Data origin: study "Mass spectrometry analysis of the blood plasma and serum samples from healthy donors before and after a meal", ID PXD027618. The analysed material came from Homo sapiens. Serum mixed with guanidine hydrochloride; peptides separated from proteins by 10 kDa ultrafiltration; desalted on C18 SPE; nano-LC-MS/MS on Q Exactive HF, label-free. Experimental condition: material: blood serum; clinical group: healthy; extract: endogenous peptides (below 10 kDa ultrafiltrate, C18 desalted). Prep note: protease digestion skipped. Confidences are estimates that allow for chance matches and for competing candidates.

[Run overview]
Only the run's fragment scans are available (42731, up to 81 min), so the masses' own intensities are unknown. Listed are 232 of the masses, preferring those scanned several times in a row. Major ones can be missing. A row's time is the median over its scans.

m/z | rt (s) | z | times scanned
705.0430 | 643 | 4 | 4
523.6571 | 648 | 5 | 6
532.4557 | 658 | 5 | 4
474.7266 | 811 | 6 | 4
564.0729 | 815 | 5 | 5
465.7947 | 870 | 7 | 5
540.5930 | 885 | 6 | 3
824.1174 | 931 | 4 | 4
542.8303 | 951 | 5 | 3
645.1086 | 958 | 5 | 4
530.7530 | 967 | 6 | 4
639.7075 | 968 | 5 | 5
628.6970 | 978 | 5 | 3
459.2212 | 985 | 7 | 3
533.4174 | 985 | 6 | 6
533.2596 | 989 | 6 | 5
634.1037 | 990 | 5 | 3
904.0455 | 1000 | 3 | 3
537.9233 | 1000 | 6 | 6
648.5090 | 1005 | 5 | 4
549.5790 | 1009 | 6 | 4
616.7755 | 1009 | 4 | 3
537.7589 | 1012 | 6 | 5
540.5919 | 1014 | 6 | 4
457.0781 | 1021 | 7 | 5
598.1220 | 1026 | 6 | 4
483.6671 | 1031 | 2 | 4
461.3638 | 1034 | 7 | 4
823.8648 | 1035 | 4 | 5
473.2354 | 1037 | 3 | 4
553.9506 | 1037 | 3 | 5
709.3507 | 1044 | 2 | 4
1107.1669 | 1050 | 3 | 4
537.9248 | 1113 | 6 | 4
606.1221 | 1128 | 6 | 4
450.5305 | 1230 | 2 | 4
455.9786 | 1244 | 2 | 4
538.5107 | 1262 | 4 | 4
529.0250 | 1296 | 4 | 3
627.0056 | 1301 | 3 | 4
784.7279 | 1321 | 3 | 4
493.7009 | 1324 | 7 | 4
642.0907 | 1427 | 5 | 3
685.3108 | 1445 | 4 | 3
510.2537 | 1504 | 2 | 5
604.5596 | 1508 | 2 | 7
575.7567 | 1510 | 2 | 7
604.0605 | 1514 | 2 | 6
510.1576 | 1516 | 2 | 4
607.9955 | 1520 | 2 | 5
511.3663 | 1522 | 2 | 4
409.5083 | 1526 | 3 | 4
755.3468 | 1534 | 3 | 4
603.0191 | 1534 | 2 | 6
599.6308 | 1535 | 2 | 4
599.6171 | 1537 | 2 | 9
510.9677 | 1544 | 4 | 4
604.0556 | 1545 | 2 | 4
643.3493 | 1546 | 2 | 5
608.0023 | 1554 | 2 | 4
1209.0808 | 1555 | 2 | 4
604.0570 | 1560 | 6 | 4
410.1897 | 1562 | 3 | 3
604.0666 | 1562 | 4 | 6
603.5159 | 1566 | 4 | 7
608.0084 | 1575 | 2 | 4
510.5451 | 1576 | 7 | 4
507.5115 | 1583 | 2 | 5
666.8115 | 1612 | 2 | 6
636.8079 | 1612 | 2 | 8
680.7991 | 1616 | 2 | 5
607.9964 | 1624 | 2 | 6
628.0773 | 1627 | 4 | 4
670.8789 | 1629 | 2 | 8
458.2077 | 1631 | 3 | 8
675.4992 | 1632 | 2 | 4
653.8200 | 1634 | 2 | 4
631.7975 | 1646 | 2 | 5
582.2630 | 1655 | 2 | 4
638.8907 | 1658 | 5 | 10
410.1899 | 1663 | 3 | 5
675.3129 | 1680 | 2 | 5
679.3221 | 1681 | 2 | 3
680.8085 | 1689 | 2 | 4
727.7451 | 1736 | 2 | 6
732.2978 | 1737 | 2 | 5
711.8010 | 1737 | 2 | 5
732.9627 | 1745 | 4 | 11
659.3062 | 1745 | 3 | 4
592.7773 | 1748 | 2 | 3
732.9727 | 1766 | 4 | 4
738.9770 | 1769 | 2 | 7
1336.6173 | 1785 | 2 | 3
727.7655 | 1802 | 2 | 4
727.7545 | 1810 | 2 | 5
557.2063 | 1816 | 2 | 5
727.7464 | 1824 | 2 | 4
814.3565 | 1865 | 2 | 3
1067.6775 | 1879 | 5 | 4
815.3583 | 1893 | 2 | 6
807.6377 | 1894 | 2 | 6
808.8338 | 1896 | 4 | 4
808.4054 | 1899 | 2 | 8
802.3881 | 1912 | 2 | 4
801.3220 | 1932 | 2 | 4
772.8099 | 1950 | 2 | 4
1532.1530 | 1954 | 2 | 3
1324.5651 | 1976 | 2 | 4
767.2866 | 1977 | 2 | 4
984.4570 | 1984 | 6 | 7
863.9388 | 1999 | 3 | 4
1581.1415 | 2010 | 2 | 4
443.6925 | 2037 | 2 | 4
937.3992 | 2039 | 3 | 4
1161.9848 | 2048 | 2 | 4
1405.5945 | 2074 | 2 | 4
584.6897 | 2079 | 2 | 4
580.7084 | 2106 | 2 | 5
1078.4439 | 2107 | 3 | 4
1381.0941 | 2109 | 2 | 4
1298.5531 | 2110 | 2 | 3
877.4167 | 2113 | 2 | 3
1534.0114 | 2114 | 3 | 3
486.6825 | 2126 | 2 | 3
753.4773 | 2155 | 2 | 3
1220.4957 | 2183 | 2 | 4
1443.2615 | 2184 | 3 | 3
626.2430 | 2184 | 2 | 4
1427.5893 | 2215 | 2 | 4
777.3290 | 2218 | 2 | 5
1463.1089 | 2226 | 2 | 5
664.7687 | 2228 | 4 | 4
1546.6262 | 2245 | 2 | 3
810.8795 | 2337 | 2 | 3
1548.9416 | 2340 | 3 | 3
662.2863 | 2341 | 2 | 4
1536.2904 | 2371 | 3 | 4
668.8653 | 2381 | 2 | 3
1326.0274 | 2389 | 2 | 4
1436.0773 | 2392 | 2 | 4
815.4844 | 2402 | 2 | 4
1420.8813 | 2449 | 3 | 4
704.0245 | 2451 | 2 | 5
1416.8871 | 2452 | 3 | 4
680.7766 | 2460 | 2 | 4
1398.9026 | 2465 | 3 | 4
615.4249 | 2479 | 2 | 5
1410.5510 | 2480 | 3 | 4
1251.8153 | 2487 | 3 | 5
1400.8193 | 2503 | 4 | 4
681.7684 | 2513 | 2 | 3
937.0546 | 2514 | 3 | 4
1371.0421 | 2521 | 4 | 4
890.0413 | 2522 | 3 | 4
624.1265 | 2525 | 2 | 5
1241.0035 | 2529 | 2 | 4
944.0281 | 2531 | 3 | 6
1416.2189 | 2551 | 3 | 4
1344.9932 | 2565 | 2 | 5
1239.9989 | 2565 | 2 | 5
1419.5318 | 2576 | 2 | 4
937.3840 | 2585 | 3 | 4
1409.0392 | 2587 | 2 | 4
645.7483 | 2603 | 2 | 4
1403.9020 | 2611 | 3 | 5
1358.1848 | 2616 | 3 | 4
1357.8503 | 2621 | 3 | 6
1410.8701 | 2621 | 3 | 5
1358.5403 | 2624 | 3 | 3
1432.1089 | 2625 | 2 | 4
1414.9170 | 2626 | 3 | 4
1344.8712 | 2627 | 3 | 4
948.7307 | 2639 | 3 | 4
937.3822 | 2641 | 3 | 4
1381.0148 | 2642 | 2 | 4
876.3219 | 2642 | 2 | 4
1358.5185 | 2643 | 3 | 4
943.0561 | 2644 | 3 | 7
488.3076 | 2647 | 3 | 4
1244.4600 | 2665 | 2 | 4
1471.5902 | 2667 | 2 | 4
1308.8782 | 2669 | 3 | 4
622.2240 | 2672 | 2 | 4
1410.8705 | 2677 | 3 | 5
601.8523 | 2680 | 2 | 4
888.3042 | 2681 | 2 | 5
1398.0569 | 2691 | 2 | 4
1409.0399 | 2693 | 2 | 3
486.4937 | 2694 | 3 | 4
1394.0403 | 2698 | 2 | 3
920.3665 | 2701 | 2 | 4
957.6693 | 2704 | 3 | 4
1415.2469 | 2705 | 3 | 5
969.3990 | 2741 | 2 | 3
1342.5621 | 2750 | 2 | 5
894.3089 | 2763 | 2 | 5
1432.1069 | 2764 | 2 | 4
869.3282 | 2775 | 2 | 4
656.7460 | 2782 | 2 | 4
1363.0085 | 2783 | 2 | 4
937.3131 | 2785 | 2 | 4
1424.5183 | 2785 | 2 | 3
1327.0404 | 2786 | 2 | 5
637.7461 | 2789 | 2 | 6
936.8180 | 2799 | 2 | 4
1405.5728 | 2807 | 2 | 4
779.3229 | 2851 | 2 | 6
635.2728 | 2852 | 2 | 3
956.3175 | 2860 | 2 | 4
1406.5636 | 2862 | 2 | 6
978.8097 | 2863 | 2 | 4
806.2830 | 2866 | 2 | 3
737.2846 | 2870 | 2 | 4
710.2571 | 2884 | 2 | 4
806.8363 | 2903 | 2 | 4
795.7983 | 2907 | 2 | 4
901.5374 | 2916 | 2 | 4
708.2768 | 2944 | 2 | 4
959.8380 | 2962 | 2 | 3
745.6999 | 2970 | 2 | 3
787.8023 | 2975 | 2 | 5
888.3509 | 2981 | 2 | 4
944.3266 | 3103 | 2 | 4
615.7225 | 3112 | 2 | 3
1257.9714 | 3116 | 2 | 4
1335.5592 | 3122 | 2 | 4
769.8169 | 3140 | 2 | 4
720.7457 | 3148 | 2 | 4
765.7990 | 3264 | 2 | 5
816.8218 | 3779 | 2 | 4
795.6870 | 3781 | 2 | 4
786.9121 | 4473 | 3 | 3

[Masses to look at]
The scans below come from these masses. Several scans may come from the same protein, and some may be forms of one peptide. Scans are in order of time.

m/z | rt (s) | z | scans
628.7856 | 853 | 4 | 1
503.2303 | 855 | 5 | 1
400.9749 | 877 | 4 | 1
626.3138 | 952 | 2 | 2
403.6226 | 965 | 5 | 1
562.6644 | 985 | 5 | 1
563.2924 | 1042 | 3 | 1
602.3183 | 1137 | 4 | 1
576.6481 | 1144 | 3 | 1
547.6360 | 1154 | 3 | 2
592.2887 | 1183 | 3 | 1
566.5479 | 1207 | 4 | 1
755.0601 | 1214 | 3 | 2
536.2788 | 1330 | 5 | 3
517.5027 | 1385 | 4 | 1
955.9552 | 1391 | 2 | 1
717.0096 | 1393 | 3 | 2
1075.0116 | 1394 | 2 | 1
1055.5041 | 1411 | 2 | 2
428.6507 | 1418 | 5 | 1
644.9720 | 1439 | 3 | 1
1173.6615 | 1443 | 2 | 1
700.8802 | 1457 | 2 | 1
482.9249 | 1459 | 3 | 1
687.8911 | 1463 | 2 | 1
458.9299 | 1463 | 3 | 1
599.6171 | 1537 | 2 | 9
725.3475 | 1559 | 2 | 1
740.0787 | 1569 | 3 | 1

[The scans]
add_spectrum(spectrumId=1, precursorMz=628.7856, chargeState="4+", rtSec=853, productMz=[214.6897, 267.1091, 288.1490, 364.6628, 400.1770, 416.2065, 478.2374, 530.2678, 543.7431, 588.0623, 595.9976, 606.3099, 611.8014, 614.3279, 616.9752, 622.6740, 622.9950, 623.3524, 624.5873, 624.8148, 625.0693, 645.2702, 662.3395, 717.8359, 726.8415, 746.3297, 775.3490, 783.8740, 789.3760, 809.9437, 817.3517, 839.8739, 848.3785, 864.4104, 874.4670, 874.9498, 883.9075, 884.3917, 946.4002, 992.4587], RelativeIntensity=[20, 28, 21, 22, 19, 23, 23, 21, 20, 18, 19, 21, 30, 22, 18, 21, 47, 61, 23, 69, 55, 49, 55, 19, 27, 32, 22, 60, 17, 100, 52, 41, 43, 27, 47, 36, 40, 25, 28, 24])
Peak labels:
606.3099  y(5)
864.4104  y(7)
611.8014  y(10)++
726.8415  y(12)++
783.8740  y(13)++
848.3785  y(14)++
883.9075  y(15)++
288.1490  b(2)
416.2065  b(3)
645.2702  b(5)
746.3297  b(6)
817.3517  b(7)
946.4002  b(8)
717.8359  y(12)-H2O++
775.3490  y(13)-NH3++
839.8739  y(14)-NH3++
364.6628  b(6)-H2O++
400.1770  b(7)-H2O++
Putative IDs:
* RMQNDTAENETTEKEEKSESR 0.99
Source protein: Caldesmon (CALD1, Q05682)

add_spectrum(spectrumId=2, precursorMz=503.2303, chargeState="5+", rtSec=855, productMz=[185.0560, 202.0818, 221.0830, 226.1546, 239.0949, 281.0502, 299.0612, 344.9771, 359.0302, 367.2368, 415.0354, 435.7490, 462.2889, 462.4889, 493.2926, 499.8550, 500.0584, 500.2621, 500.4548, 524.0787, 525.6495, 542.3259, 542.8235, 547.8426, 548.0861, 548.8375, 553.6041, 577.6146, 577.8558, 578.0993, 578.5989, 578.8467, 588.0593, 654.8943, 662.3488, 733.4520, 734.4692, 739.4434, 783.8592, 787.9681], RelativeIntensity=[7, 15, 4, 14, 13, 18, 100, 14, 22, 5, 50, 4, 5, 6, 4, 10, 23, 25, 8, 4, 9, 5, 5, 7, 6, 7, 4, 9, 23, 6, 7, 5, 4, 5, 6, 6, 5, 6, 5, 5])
Peak labels:
783.8592  y(13)++
Putative IDs:
* RMQNDTAENETTEKEEKSESR 0.60
Source protein: Caldesmon (CALD1, Q05682), if the peptide is right

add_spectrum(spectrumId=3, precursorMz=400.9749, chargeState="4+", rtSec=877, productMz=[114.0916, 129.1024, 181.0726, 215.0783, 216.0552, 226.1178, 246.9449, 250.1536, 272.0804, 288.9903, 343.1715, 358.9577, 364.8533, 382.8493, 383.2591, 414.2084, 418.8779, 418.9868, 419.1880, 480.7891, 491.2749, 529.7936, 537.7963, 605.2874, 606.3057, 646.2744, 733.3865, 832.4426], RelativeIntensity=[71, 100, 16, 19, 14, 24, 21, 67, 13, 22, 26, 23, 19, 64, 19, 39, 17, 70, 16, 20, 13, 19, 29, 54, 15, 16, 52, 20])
Peak labels:
419.1880  y(3)
605.2874  y(5)
733.3865  y(6)
832.4426  y(7)
537.7963  y(9)++
343.1715  b(3)
414.2084  b(4)
Putative IDs:
* GERAINKVKSVRDE 0.99
Source protein: WD repeat-containing protein 44 (WDR44, Q5JSH3)

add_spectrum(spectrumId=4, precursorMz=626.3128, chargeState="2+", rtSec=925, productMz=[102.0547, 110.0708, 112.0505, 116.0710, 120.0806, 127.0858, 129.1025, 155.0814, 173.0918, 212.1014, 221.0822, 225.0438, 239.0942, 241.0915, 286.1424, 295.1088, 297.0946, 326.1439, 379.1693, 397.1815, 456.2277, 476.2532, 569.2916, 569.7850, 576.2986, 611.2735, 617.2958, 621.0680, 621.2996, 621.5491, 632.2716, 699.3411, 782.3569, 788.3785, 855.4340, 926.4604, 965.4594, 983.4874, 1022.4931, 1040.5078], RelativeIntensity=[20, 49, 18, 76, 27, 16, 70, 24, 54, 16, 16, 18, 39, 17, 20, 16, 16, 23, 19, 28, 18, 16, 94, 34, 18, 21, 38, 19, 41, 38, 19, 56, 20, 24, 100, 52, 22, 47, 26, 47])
Peak labels:
116.0710  y(1)
173.0918  y(2)
699.3411  y(9)
855.4340  y(11)
926.4604  y(12)
983.4874  y(13)
1040.5078  y(14)
569.2916  y(15)++
212.1014  b(3)
326.1439  b(5)
397.1815  b(6)
1022.4931  b(14)
155.0814  y(2)-H2O
611.2735  y(8)-NH3
379.1693  b(6)-H2O
617.2958  p-H2O++
Putative IDs:
* GGPGGAGVARGGAGGGP 0.99
Source protein: Neurogranin (NRGN, Q92686)

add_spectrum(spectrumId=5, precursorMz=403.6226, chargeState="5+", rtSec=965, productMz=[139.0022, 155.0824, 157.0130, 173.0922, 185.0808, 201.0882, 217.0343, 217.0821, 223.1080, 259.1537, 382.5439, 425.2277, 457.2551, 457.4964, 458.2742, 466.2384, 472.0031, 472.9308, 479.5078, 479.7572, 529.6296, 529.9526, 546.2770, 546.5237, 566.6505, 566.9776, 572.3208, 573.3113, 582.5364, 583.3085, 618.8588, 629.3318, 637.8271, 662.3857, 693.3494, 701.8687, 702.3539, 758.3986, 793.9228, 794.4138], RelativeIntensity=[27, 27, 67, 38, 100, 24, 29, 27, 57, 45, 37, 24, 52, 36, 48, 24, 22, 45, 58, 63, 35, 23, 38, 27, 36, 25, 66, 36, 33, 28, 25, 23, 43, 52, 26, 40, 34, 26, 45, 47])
Peak labels:
573.3113  y(8)++
382.5439  y(8)+++
637.8271  y(9)++
701.8687  y(10)++
758.3986  y(11)++
793.9228  y(12)++
572.3208  y(13)+++
629.3318  y(9)-NH3++
693.3494  y(10)-NH3++
Putative IDs:
* VAEKALQEYRKKHREE 0.90
Source protein: Clusterin (CLU, P10909)

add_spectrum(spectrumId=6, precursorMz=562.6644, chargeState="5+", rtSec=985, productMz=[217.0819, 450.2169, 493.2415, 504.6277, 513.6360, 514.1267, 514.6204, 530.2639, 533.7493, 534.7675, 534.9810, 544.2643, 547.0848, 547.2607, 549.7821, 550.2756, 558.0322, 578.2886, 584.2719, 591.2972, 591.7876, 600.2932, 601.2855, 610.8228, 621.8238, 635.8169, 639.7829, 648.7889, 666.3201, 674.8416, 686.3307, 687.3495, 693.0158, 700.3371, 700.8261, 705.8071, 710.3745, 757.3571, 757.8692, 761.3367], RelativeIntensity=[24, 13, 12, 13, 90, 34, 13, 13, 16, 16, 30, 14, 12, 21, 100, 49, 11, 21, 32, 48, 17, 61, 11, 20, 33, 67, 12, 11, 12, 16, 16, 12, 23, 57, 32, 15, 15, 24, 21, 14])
Peak labels:
450.2169  y(4)
533.7493  y(9)++
584.2719  y(10)++
648.7889  y(11)++
705.8071  y(12)++
549.7821  b(9)++
600.2932  b(10)++
635.8169  b(11)++
700.3371  b(12)++
757.3571  b(13)++
217.0819  y(2)-H2O
639.7829  y(11)-H2O++
761.3367  y(13)-H2O++
591.2972  b(10)-H2O++
591.7876  b(10)-NH3++
Putative IDs:
* LPSRRMQNDTAENETTEKEEKSES 0.90
Source protein: Caldesmon (CALD1, Q05682)

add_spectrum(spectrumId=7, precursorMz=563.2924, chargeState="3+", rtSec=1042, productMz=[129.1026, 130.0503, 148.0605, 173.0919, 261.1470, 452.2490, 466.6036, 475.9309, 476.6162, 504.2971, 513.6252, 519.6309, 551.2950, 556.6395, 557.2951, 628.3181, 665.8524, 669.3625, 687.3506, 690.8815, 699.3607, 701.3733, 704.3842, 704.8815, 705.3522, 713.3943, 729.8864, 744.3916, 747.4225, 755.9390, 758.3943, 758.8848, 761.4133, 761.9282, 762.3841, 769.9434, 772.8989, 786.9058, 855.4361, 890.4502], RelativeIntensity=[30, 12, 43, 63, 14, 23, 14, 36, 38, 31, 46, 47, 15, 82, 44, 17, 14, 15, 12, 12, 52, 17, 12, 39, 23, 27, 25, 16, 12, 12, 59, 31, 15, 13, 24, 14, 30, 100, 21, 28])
Against scan 4, this peptide measures about 436.24 Da heavier. Recurring here: that scan's y(2) and y(11). Moved by the same mass: scan 4's b(5) to 762.3841 (b(10) here).
Peak labels:
173.0919  y(2)
628.3181  y(8)
699.3607  y(9)
855.4361  y(11)
551.2950  b(7)
762.3841  b(10)
890.4502  b(12)
665.8524  b(17)++
701.3733  b(18)++
729.8864  b(19)++
758.3943  b(20)++
786.9058  b(21)++
557.2951  p-H2O+++
Putative IDs:
* KGPGPGGPGGAGVARGGAGGGP 0.99
Source protein: Neurogranin (NRGN, Q92686)

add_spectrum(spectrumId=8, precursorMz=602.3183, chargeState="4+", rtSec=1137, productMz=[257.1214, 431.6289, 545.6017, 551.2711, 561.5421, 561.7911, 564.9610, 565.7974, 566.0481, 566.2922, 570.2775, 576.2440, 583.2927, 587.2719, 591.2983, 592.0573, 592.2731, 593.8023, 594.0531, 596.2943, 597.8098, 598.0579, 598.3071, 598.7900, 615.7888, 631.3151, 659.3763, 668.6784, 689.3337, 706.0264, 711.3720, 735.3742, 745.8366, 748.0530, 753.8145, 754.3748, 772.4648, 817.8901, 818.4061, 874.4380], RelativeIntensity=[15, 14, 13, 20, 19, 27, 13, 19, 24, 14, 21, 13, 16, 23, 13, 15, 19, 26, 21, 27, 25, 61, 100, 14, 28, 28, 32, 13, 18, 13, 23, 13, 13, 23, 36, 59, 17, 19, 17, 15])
Peak labels:
659.3763  y(5)
772.4648  y(6)
551.2711  b(9)++
615.7888  b(10)++
689.3337  b(11)++
817.8901  b(13)++
545.6017  b(13)+++
874.4380  b(14)++
583.2927  b(14)+++
668.6784  b(16)+++
711.3720  b(17)+++
257.1214  y(2)-H2O
597.8098  p-H2O++++
598.0579  p-NH3++++
598.3071  p-NH3++++ isotope
Putative IDs:
* RRRGETESEEFEKLKQKQQ 0.90
Source protein: Caldesmon (CALD1, Q05682)

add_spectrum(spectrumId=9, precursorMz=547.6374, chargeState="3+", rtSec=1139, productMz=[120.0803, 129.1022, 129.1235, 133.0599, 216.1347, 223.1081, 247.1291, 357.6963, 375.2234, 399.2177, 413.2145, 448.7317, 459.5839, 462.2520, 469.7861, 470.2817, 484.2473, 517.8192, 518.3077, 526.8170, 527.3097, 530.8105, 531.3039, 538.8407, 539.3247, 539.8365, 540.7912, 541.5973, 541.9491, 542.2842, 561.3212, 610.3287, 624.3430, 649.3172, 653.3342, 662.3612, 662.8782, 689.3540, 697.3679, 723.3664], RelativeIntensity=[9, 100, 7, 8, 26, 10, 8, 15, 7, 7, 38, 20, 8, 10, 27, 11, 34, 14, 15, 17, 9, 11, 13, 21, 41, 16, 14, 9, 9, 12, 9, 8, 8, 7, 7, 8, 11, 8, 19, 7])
Peak labels:
247.1291  y(2)
375.2234  y(3)
462.2520  y(4)
561.3212  y(5)
697.3679  b(7)
413.2145  b(8)++
448.7317  b(9)++
484.2473  b(10)++
540.7912  b(11)++
542.2842  b(6)-H2O
216.1347  a(3)
Putative IDs:
* SGVKSTHQAAIVSKID 0.99
Source protein: Caldesmon (CALD1, Q05682)

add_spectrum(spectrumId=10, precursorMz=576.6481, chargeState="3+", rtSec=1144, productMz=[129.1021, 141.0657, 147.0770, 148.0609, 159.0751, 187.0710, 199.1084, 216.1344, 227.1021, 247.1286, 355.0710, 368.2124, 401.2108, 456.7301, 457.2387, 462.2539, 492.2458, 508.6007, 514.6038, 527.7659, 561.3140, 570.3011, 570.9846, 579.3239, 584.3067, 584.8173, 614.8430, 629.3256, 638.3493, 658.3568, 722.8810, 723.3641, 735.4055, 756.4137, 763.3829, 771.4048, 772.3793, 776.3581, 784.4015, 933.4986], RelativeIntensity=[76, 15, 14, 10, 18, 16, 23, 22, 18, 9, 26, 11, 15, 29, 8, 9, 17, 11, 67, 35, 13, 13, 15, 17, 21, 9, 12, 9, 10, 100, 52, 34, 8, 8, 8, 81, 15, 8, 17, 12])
Against scan 9, this peptide measures about 87.03 Da heavier. Recurring here: scan 9's y(2), y(4) and y(5). Moved by the same mass, divided by the ion's charge: that scan's b(7) to 784.4015 (b(8) here), b(8)++ to 456.7301 (b(9)++ here), b(9)++ to 492.2458 (b(10)++ here), b(10)++ to 527.7659 (b(11)++ here), b(11)++ to 584.3067 (b(12)++ here).
Peak labels:
247.1286  y(2)
462.2539  y(4)
561.3140  y(5)
784.4015  b(8)
456.7301  b(9)++
492.2458  b(10)++
527.7659  b(11)++
584.3067  b(12)++
629.3256  b(7)-H2O
147.0770  a(2)
Putative IDs:
* SSGVKSTHQAAIVSKID 0.90
Source protein: Caldesmon (CALD1, Q05682)

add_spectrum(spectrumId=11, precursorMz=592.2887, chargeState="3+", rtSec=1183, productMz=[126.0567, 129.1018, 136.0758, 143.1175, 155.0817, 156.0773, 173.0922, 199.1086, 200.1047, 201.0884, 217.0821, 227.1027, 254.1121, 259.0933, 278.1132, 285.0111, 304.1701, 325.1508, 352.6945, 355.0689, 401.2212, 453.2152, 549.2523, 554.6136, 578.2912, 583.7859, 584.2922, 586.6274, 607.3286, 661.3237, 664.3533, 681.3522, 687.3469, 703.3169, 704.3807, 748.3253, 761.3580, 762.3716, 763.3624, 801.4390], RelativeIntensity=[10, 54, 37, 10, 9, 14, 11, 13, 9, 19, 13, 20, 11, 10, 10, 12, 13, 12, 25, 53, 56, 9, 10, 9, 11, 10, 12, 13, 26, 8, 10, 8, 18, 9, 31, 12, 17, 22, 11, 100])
Peak labels:
156.0773  y(1)
607.3286  y(5)
304.1701  y(5)++
704.3807  y(6)
352.6945  y(6)++
801.4390  y(7)
401.2212  y(7)++
201.0884  b(2)
748.3253  b(7)
687.3469  y(6)-NH3
254.1121  b(3)-H2O
325.1508  b(4)-H2O
453.2152  b(5)-H2O
173.0922  a(2)
199.1086  internal PE-CO
200.1047  internal AQ
227.1027  internal PE
278.1132  internal YN
136.0758  imm. Y
Putative IDs:
* EAAAQYNPEPPPPRTH 0.90
Source protein: Calpain small subunit 1 (CAPNS1, P04632)

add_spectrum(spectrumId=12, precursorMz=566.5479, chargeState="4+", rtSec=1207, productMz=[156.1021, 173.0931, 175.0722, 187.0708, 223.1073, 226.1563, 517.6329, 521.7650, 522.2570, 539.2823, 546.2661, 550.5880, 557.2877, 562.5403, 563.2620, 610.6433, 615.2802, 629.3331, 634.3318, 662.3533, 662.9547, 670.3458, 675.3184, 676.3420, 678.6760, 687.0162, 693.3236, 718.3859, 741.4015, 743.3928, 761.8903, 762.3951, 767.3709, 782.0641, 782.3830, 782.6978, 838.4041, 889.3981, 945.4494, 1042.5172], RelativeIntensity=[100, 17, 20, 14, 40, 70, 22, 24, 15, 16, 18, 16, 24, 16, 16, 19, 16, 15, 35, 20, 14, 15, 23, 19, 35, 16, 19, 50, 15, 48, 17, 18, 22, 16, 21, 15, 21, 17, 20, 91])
Peak labels:
743.3928  y(7)
945.4494  y(9)
1042.5172  y(10)
521.7650  y(10)++
634.3318  y(12)++
718.3859  y(14)++
761.8903  y(15)++
678.6760  y(20)+++
741.4015  b(7)
687.0162  b(20)+++
762.3951  y(15)++ isotope
Putative IDs:
* KTPDGNKSPAPKPSDLRPGDVS 0.90
Source protein: Caldesmon (CALD1, Q05682)

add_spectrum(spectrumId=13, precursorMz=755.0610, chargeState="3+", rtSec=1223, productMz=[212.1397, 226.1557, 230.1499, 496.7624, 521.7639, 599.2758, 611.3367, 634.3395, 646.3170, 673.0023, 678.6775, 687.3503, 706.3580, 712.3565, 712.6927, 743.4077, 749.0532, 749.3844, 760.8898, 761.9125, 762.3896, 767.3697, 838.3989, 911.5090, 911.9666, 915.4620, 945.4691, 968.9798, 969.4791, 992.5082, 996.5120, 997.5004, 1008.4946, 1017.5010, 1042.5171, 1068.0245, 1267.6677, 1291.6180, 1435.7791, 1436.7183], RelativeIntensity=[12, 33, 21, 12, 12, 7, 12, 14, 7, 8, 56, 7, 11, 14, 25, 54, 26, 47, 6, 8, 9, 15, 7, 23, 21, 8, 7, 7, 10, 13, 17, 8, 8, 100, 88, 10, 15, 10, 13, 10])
Same neutral mass as scan 12, at another charge and at about the same time. Recurring here: scan 12's y(7), y(9), y(10), y(10)++, y(12)++ and y(20)+++.
Peak labels:
743.4077  y(7)
945.4691  y(9)
1042.5171  y(10)
521.7639  y(10)++
1267.6677  y(12)
634.3395  y(12)++
1435.7791  y(14)
968.9798  y(19)++
1017.5010  y(20)++
678.6775  y(20)+++
1068.0245  y(21)++
230.1499  b(2)
996.5120  b(10)
611.3367  b(12)++
760.8898  b(15)++
1008.4946  y(20)-H2O++
212.1397  b(2)-H2O
749.0532  p-H2O+++
749.3844  p-NH3+++
226.1557  internal PK
599.2758  internal PDGNKS
969.4791  y(19)++ isotope
Putative IDs:
* KTPDGNKSPAPKPSDLRPGDVS 0.90
Source protein: Caldesmon (CALD1, Q05682)

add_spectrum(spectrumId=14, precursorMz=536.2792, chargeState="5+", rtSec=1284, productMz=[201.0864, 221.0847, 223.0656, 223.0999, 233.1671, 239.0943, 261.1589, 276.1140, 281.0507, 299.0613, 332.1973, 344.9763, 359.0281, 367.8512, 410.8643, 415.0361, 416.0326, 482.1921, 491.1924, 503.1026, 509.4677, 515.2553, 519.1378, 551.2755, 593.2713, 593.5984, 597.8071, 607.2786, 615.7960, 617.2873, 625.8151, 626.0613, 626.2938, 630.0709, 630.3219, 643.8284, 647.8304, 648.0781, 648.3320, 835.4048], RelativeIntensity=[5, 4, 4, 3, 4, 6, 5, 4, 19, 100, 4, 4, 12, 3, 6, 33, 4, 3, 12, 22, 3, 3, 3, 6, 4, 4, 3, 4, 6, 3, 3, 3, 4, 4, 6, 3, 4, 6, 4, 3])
Peak labels:
551.2755  b(9)++
367.8512  b(9)+++
615.7960  b(10)++
410.8643  b(10)+++
607.2786  b(10)-NH3++
Putative IDs:
* RRRGETESEEFEKLKQKQQEAA 0.60
Source protein: Caldesmon (CALD1, Q05682), if the peptide is right

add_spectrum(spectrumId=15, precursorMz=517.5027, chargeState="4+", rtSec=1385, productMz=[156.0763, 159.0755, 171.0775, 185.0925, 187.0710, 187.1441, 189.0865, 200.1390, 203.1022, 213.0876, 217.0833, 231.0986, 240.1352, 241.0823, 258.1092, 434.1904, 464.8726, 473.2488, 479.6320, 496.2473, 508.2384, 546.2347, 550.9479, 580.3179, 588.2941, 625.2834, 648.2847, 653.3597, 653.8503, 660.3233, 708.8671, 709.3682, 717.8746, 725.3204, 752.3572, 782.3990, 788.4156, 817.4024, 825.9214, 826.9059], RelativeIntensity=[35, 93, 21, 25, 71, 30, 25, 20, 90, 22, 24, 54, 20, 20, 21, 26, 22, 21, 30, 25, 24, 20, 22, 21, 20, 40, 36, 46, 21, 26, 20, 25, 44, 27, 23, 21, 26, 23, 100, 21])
Peak labels:
660.3233  y(5)
788.4156  y(6)
653.3597  y(10)++
717.8746  y(11)++
782.3990  y(12)++
825.9214  y(13)++
550.9479  y(13)+++
187.0710  b(2)
258.1092  y(2)-H2O
708.8671  y(11)-H2O++
709.3682  y(11)-NH3++
817.4024  y(13)-NH3++
159.0755  a(2)
203.1022  internal ET-CO
213.0876  internal ET-H2O
231.0986  internal ET
Putative IDs:
* GETESEEFEKLKQKQQE 0.90
Source protein: Caldesmon (CALD1, Q05682)

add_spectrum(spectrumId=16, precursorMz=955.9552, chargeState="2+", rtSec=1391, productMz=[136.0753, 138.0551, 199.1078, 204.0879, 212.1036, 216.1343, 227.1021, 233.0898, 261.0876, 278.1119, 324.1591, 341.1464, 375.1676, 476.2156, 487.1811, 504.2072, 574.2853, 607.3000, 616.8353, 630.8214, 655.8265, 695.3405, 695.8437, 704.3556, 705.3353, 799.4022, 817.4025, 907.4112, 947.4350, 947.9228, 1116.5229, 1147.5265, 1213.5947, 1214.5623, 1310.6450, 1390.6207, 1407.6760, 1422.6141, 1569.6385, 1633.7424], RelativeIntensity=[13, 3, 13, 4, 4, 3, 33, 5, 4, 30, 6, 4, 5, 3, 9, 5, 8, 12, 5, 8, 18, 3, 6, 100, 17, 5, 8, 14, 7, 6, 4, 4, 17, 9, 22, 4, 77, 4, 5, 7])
Peak labels:
1116.5229  y(9)
1213.5947  y(10)
607.3000  y(10)++
1310.6450  y(11)
655.8265  y(11)++
1407.6760  y(12)
704.3556  y(12)++
817.4025  y(14)++
278.1119  b(2)
375.1676  b(3)
504.2072  b(4)
695.3405  y(12)-H2O++
695.8437  y(12)-NH3++
261.0876  b(2)-NH3
487.1811  b(4)-NH3
1633.7424  b(14)-NH3
476.2156  a(4)
947.4350  p-NH3++
199.1078  internal PE-CO
212.1036  internal NP
227.1021  internal PE
341.1464  internal NPE
136.0753  imm. Y
Putative IDs:
* YNPEPPPPRTHYSNIE 0.90
Source protein: Calpain small subunit 1 (CAPNS1, P04632)

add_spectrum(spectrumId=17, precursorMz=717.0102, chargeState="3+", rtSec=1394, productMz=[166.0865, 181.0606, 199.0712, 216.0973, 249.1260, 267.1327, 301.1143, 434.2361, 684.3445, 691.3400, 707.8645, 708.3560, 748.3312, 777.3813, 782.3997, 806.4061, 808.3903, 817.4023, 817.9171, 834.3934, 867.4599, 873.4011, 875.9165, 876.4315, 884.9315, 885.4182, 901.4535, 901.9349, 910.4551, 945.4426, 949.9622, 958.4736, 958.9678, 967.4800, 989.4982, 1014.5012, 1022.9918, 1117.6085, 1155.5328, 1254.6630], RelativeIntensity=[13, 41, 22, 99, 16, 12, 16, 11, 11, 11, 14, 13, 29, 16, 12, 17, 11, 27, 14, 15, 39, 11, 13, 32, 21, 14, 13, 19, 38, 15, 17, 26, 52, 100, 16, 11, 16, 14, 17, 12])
Peak labels:
166.0865  y(1)
267.1327  y(2)
748.3312  y(6)
876.4315  y(7)
989.4982  y(8)
1117.6085  y(9)
1254.6630  y(10)
817.4023  y(13)++
910.4551  y(15)++
967.4800  y(16)++
216.0973  b(2)
884.9315  b(15)++
249.1260  y(2)-H2O
808.3903  y(13)-H2O++
901.4535  y(15)-H2O++
901.9349  y(15)-NH3++
958.4736  y(16)-H2O++
958.9678  y(16)-NH3++
1022.9918  y(17)-NH3++
199.0712  b(2)-NH3
875.9165  b(15)-H2O++
301.1143  internal NGE
Putative IDs:
* SQNGEFMTHKLKHTENTF 0.99
Source protein: Caldesmon (CALD1, Q05682)

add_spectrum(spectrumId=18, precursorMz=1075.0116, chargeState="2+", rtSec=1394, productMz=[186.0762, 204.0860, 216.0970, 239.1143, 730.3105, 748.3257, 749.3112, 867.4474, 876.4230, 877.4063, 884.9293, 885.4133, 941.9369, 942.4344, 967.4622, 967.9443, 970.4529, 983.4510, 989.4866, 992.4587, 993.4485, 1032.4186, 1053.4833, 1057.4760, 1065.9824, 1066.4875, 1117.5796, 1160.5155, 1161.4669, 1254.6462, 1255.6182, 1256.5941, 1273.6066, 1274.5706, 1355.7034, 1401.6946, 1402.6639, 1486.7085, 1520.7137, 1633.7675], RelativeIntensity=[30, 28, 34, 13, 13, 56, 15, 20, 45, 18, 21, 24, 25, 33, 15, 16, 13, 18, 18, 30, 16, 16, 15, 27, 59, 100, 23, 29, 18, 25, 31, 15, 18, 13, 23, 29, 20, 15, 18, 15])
The same neutral mass as scan 17, in a different charge state and at about the same time. The peaks in common include that scan's b(2), b(15)++, y(6), y(7), y(8), y(10) and y(16)++.
Peak labels:
748.3257  y(6)
876.4230  y(7)
989.4866  y(8)
1117.5796  y(9)
1254.6462  y(10)
1355.7034  y(11)
967.4622  y(16)++
216.0970  b(2)
1032.4186  b(9)
1160.5155  b(10)
1273.6066  b(11)
1401.6946  b(12)
884.9293  b(15)++
941.9369  b(16)++
992.4587  b(17)++
730.3105  y(6)-H2O
1256.5941  b(11)-NH3
1520.7137  b(13)-H2O
983.4510  b(17)-H2O++
1066.4875  p-NH3++
239.1143  internal TH
942.4344  b(16)++ isotope
Putative IDs:
* SQNGEFMTHKLKHTENTF 0.99
Source protein: Caldesmon (CALD1, Q05682)

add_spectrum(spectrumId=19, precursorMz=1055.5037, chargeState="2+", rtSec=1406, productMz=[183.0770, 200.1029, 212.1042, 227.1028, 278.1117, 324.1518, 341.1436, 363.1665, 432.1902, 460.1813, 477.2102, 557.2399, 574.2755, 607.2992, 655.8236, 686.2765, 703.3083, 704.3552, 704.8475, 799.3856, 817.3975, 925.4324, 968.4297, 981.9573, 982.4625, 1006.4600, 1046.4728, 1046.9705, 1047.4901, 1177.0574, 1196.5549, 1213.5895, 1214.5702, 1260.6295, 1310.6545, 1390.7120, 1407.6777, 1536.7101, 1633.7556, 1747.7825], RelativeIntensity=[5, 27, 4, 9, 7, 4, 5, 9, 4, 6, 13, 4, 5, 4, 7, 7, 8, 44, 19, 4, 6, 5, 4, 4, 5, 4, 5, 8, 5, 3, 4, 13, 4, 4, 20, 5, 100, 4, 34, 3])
Against scan 16, this peptide measures about 199.10 Da heavier. The peaks in common include scan 16's y(10), y(10)++, y(11), y(11)++, y(12), y(12)++ and y(14)++. Shifted by that mass: scan 16's b(2) to 477.2102 (b(4) here), b(4) to 703.3083 (b(6) here).
Peak labels:
1213.5895  y(10)
607.2992  y(10)++
1310.6545  y(11)
655.8236  y(11)++
1407.6777  y(12)
704.3552  y(12)++
817.3975  y(14)++
200.1029  b(2)
363.1665  b(3)
477.2102  b(4)
703.3083  b(6)
925.4324  b(16)++
981.9573  b(17)++
1196.5549  y(10)-NH3
183.0770  b(2)-NH3
460.1813  b(4)-NH3
557.2399  b(5)-NH3
686.2765  b(6)-NH3
1046.9705  p-NH3++
212.1042  internal NP
227.1028  internal PE
278.1117  internal YN
324.1518  internal PEP
341.1436  internal NPE
982.4625  b(17)++ isotope
Putative IDs:
* AQYNPEPPPPRTHYSNIE 0.90
Source protein: Calpain small subunit 1 (CAPNS1, P04632)

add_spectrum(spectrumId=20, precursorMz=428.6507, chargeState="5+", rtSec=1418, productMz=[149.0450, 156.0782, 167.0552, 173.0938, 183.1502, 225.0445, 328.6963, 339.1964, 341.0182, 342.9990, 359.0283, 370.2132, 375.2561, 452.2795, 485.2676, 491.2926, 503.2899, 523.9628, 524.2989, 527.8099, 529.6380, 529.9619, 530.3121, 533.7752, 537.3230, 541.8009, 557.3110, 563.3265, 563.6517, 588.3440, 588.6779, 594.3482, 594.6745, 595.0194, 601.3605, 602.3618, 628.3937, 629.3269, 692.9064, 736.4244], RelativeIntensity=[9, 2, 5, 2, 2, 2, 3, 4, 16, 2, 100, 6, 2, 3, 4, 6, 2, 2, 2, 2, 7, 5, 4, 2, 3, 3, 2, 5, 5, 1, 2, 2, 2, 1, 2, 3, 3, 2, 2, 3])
Peak labels:
602.3618  y(6)
628.3937  y(11)++
692.9064  y(12)++
736.4244  y(13)++
491.2926  y(13)+++
529.6380  y(14)+++
563.3265  y(15)+++
339.1964  b(3)
452.2795  b(4)
Putative IDs:
* (+42.01)-AKPLTDSEKRKQISVRGLA 0.90
Source protein: Glycogen phosphorylase, brain form (PYGB, P11216)

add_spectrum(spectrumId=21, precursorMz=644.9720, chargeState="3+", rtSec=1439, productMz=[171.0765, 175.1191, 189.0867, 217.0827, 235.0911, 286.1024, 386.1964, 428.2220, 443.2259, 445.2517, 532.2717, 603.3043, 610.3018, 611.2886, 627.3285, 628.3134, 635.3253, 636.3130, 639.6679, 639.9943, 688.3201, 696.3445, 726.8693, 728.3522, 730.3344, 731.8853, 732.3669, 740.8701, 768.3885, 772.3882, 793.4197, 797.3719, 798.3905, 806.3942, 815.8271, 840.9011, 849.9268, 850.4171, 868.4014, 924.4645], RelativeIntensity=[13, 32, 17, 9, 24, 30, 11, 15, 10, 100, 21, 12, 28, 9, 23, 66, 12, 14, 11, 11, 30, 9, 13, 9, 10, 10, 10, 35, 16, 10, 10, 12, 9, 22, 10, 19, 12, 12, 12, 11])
Peak labels:
235.0911  y(2)
688.3201  b(6)
740.8701  b(15)++
806.3942  b(16)++
217.0827  y(2)-H2O
696.3445  b(14)-H2O++
732.3669  b(15)-NH3++
840.9011  b(17)-H2O++
Putative IDs:
* KLDDTDPVPRGAGSAMSTD 0.60
Source protein: Synaptosomal-associated protein 29 (SNAP29, O95721), if the peptide is right

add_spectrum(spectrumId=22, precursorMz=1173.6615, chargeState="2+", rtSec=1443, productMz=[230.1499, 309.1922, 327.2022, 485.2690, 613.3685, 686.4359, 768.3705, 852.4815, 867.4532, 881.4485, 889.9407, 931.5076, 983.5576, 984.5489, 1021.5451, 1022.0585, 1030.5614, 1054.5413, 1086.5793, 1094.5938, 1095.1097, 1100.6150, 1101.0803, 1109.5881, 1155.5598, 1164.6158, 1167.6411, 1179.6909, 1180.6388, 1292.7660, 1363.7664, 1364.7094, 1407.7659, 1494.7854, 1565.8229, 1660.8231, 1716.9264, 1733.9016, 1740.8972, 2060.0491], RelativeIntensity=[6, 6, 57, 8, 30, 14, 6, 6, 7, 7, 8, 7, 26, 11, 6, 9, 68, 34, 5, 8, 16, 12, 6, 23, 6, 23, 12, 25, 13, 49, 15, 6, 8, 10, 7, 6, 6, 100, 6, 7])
Peak labels:
686.4359  y(6)
983.5576  y(9)
1179.6909  y(11)
1292.7660  y(12)
1030.5614  y(20)++
485.2690  b(5)
613.3685  b(6)
852.4815  b(9)
1054.5413  b(11)
1167.6411  b(12)
1363.7664  b(14)
1100.6150  b(22)++
1716.9264  y(17)-NH3
1022.0585  y(20)-NH3++
230.1499  internal TK
309.1922  internal KPT-H2O
327.2022  internal KPT
Putative IDs:
* SAKPTKPAASDLPVPAEGVRNIK 0.90
Source protein: Caldesmon (CALD1, Q05682)

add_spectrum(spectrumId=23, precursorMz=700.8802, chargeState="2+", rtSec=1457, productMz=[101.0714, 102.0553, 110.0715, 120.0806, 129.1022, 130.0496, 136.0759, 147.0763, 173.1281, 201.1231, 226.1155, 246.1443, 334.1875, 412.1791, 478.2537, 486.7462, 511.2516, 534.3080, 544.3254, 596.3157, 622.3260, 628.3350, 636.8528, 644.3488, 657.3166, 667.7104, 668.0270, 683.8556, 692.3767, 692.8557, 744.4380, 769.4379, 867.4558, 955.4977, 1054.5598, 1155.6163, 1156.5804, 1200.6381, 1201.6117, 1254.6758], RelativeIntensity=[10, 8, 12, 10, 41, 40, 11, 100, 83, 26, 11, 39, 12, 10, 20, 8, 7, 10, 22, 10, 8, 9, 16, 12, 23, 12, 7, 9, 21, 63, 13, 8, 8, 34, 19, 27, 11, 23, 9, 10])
Peak labels:
147.0763  y(1)
246.1443  y(2)
657.3166  y(6)
867.4558  y(8)
1200.6381  y(11)
201.1231  b(2)
534.3080  b(5)
744.4380  b(7)
1155.6163  b(11)
1254.6758  b(12)
130.0496  y(1)-NH3
173.1281  a(2)
334.1875  internal PVH
412.1791  internal PQGE
511.2516  internal PQGEV
544.3254  internal PVHPL
101.0714  imm. Q
102.0553  imm. E
110.0715  imm. H
Putative IDs:
* TVPVHPLPQGEVQ 0.90
Source protein: Actin-binding protein WASF1 (WASF1, Q92558)

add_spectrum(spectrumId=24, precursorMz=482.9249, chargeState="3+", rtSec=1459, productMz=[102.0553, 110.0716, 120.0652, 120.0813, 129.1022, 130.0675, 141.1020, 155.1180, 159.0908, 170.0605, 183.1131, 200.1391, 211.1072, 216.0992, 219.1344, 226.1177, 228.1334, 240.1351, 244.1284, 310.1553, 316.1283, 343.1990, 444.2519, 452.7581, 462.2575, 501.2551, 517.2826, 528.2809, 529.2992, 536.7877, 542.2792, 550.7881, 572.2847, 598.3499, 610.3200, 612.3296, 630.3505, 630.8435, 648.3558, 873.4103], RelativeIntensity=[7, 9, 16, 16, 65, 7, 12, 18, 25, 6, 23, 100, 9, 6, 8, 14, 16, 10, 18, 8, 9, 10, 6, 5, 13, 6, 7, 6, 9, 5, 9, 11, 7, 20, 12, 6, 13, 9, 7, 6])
Peak labels:
120.0652  y(1)
219.1344  y(2)
462.2575  y(4)
648.3558  y(6)
452.7581  y(8)++
517.2826  y(9)++
610.3200  y(10)++
228.1334  b(2)
102.0553  y(1)-H2O
444.2519  y(4)-H2O
630.3505  y(6)-H2O
211.1072  b(2)-NH3
200.1391  a(2)
216.0992  internal QS
244.1284  internal DK
316.1283  internal WE
343.1990  internal VDK
572.2847  internal WEKQ
159.0908  imm. W
Putative IDs:
* NLWEKQSVDKVT 0.99
Source protein: Caldesmon (CALD1, Q05682)

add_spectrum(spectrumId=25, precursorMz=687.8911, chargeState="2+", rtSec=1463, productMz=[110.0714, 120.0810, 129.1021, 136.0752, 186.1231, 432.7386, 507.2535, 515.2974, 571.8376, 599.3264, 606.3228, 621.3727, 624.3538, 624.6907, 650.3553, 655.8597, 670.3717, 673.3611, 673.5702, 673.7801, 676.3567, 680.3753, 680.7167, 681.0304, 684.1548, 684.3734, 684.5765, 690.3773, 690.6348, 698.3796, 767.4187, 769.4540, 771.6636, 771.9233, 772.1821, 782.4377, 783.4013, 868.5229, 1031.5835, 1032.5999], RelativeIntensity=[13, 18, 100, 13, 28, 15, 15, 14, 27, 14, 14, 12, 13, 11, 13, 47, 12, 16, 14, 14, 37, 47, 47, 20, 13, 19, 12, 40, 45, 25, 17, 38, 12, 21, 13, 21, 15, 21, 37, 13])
Peak labels:
769.4540  y(7)
868.5229  y(8)
1031.5835  y(9)
507.2535  b(5)
606.3228  b(6)
515.2974  b(10)++
571.8376  b(11)++
621.3727  b(12)++
136.0752  imm. Y
Putative IDs:
* TGGKYVPRAVLVD 0.99
Source protein: Tubulin beta-4B chain (TUBB4B, P68371)

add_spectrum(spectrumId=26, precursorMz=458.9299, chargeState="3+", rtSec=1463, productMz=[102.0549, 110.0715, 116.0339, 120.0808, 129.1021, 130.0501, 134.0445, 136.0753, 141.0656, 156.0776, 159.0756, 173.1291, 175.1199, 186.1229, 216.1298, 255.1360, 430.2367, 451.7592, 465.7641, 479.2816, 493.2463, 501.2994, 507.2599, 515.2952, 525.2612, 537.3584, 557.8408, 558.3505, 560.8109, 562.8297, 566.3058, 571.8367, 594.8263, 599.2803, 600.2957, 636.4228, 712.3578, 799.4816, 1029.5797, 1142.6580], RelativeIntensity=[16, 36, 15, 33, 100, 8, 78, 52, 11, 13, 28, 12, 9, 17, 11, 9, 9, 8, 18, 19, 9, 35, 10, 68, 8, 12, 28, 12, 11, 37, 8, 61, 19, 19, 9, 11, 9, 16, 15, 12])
The same neutral mass as scan 25, at another charge and at about the same time. Recurring here: that scan's b(5), b(10)++ and b(11)++.
Peak labels:
134.0445  y(1)
159.0756  b(2)
507.2599  b(5)
430.2367  b(8)++
465.7641  b(9)++
1029.5797  b(10)
515.2952  b(10)++
1142.6580  b(11)
571.8367  b(11)++
116.0339  y(1)-H2O
141.0656  b(2)-H2O
562.8297  b(11)-H2O++
186.1229  internal GK
136.0753  imm. Y
Putative IDs:
* TGGKYVPRAVLVD 0.99
Source protein: Tubulin beta-4B chain (TUBB4B, P68371)

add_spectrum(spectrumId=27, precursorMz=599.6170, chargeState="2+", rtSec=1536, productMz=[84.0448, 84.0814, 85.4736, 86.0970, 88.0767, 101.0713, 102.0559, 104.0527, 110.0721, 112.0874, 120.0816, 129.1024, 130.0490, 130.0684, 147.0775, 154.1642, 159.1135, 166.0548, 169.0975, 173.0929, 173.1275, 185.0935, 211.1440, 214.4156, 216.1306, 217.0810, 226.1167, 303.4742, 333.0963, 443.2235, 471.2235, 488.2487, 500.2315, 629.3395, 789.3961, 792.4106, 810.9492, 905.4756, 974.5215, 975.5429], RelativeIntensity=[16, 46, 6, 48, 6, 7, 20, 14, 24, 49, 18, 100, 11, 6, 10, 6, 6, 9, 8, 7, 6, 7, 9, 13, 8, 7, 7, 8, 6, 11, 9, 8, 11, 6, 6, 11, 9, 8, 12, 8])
Peak labels: nothing assigned
Putative IDs: unknown

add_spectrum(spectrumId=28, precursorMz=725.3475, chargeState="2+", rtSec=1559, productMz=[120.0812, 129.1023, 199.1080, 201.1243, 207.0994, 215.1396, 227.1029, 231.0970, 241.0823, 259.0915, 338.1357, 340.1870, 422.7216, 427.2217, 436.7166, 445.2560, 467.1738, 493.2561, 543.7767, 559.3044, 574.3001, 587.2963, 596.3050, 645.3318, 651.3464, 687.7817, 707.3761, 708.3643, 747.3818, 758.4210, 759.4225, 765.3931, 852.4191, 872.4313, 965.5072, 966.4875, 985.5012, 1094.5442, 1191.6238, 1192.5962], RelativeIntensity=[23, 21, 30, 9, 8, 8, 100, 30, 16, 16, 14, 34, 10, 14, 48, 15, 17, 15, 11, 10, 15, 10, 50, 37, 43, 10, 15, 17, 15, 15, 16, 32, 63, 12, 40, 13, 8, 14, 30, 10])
Peak labels:
207.0994  y(2)
651.3464  y(6)
708.3643  y(7)
765.3931  y(8)
852.4191  y(9)
965.5072  y(10)
1094.5442  y(11)
1191.6238  y(12)
596.3050  y(12)++
259.0915  b(2)
747.3818  y(8)-H2O
587.2963  y(12)-H2O++
241.0823  b(2)-H2O
338.1357  b(3)-H2O
467.1738  b(4)-H2O
231.0970  a(2)
199.1080  internal EP-CO
201.1243  internal LS
215.1396  internal IT
227.1029  internal EP
340.1870  internal PEL
427.2217  internal PELS
445.2560  internal PPHI
Putative IDs:
* EEPELSGGPPHITS 0.99
Source protein: Extended synaptotagmin-1 (ESYT1, Q9BSJ8)

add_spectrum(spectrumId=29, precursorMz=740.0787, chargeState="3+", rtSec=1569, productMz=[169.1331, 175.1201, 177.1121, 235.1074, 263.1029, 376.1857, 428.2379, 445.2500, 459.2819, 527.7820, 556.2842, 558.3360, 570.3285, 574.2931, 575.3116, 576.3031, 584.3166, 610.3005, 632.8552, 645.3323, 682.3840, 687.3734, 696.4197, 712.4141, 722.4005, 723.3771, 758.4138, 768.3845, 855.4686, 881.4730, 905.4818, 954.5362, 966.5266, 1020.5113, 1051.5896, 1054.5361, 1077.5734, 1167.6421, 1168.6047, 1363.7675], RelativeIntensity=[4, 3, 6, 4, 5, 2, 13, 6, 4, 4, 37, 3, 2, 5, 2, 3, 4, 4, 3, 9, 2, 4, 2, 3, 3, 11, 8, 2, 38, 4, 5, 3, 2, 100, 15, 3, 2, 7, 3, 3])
Relative to scan 22, the neutral mass is about 128.09 Da lighter. The peaks in common include scan 22's b(11), b(12) and b(14). Shifted by that mass, divided by the ion's charge: that scan's y(6) to 558.3360 (y(5) here), y(9) to 855.4686 (y(8) here), y(11) to 1051.5896 (y(10) here), y(20)++ to 966.5266 (y(19)++ here).
Peak labels:
558.3360  y(5)
687.3734  y(6)
758.4138  y(7)
855.4686  y(8)
428.2379  y(8)++
954.5362  y(9)
1051.5896  y(10)
966.5266  y(19)++
1054.5361  b(11)
527.7820  b(11)++
1167.6421  b(12)
584.3166  b(12)++
632.8552  b(13)++
1363.7675  b(14)
682.3840  b(14)++
575.3116  b(12)-H2O++
722.4005  b(15)-NH3++
Putative IDs:
* SAKPTKPAASDLPVPAEGVRNI 0.90
Source protein: Caldesmon (CALD1, Q05682)

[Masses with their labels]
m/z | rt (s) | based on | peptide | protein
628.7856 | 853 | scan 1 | RMQNDTAENETTEKEEKSESR | CALD1
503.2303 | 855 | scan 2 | RMQNDTAENETTEKEEKSESR (uncertain) | CALD1, if the peptide is right
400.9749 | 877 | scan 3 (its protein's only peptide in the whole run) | GERAINKVKSVRDE | WDR44 (rests on one peptide)
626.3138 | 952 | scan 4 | GGPGGAGVARGGAGGGP | NRGN
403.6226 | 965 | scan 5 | VAEKALQEYRKKHREE | CLU
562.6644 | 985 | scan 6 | LPSRRMQNDTAENETTEKEEKSES | CALD1
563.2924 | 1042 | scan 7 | KGPGPGGPGGAGVARGGAGGGP | NRGN
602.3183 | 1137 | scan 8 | RRRGETESEEFEKLKQKQQ | CALD1
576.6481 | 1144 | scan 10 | SSGVKSTHQAAIVSKID | CALD1
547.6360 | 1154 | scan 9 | SGVKSTHQAAIVSKID | CALD1
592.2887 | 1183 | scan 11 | EAAAQYNPEPPPPRTH | CAPNS1
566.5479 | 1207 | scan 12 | KTPDGNKSPAPKPSDLRPGDVS | CALD1
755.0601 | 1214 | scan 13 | KTPDGNKSPAPKPSDLRPGDVS | CALD1
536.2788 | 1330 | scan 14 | RRRGETESEEFEKLKQKQQEAA (uncertain) | CALD1, if the peptide is right
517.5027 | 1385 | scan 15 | GETESEEFEKLKQKQQE | CALD1
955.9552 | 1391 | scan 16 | YNPEPPPPRTHYSNIE | CAPNS1
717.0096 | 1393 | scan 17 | SQNGEFMTHKLKHTENTF | CALD1
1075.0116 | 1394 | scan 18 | SQNGEFMTHKLKHTENTF | CALD1
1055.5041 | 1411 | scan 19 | AQYNPEPPPPRTHYSNIE | CAPNS1
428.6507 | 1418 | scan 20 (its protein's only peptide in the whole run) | (+42.01)-AKPLTDSEKRKQISVRGLA | PYGB (rests on one peptide)
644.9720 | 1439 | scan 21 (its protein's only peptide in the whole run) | KLDDTDPVPRGAGSAMSTD (uncertain) | SNAP29, if the peptide is right (rests on one peptide)
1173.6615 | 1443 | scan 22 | SAKPTKPAASDLPVPAEGVRNIK | CALD1
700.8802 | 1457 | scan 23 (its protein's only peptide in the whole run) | TVPVHPLPQGEVQ | WASF1 (rests on one peptide)
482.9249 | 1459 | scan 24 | NLWEKQSVDKVT | CALD1
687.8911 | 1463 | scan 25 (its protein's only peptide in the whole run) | TGGKYVPRAVLVD | TUBB4B (rests on one peptide)
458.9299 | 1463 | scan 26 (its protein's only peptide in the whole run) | TGGKYVPRAVLVD | TUBB4B (rests on one peptide)
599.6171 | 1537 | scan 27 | unknown | -
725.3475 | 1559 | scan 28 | EEPELSGGPPHITS | ESYT1
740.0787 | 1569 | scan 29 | SAKPTKPAASDLPVPAEGVRNI | CALD1

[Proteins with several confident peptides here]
- Scans 1, 6, 8, 9, 10, 12, 13, 15, 17, 18, 22, 24 and 29: 11 peptides of Caldesmon (CALD1, Q05682). These scans cover residues 132-156, 493-510, 541-560, 660-676, 691-713, 752-773 and 777-788 of its 793 residues. Scans 2 and 14 may belong here too.
- Scans 4 and 7: 2 peptides of Neurogranin (NRGN, Q92686). These scans cover residues 54-75 of its 78 residues.
- Scans 11, 16 and 19: 3 peptides of Calpain small subunit 1 (CAPNS1, P04632). These scans cover residues 71-91 of its 268 residues.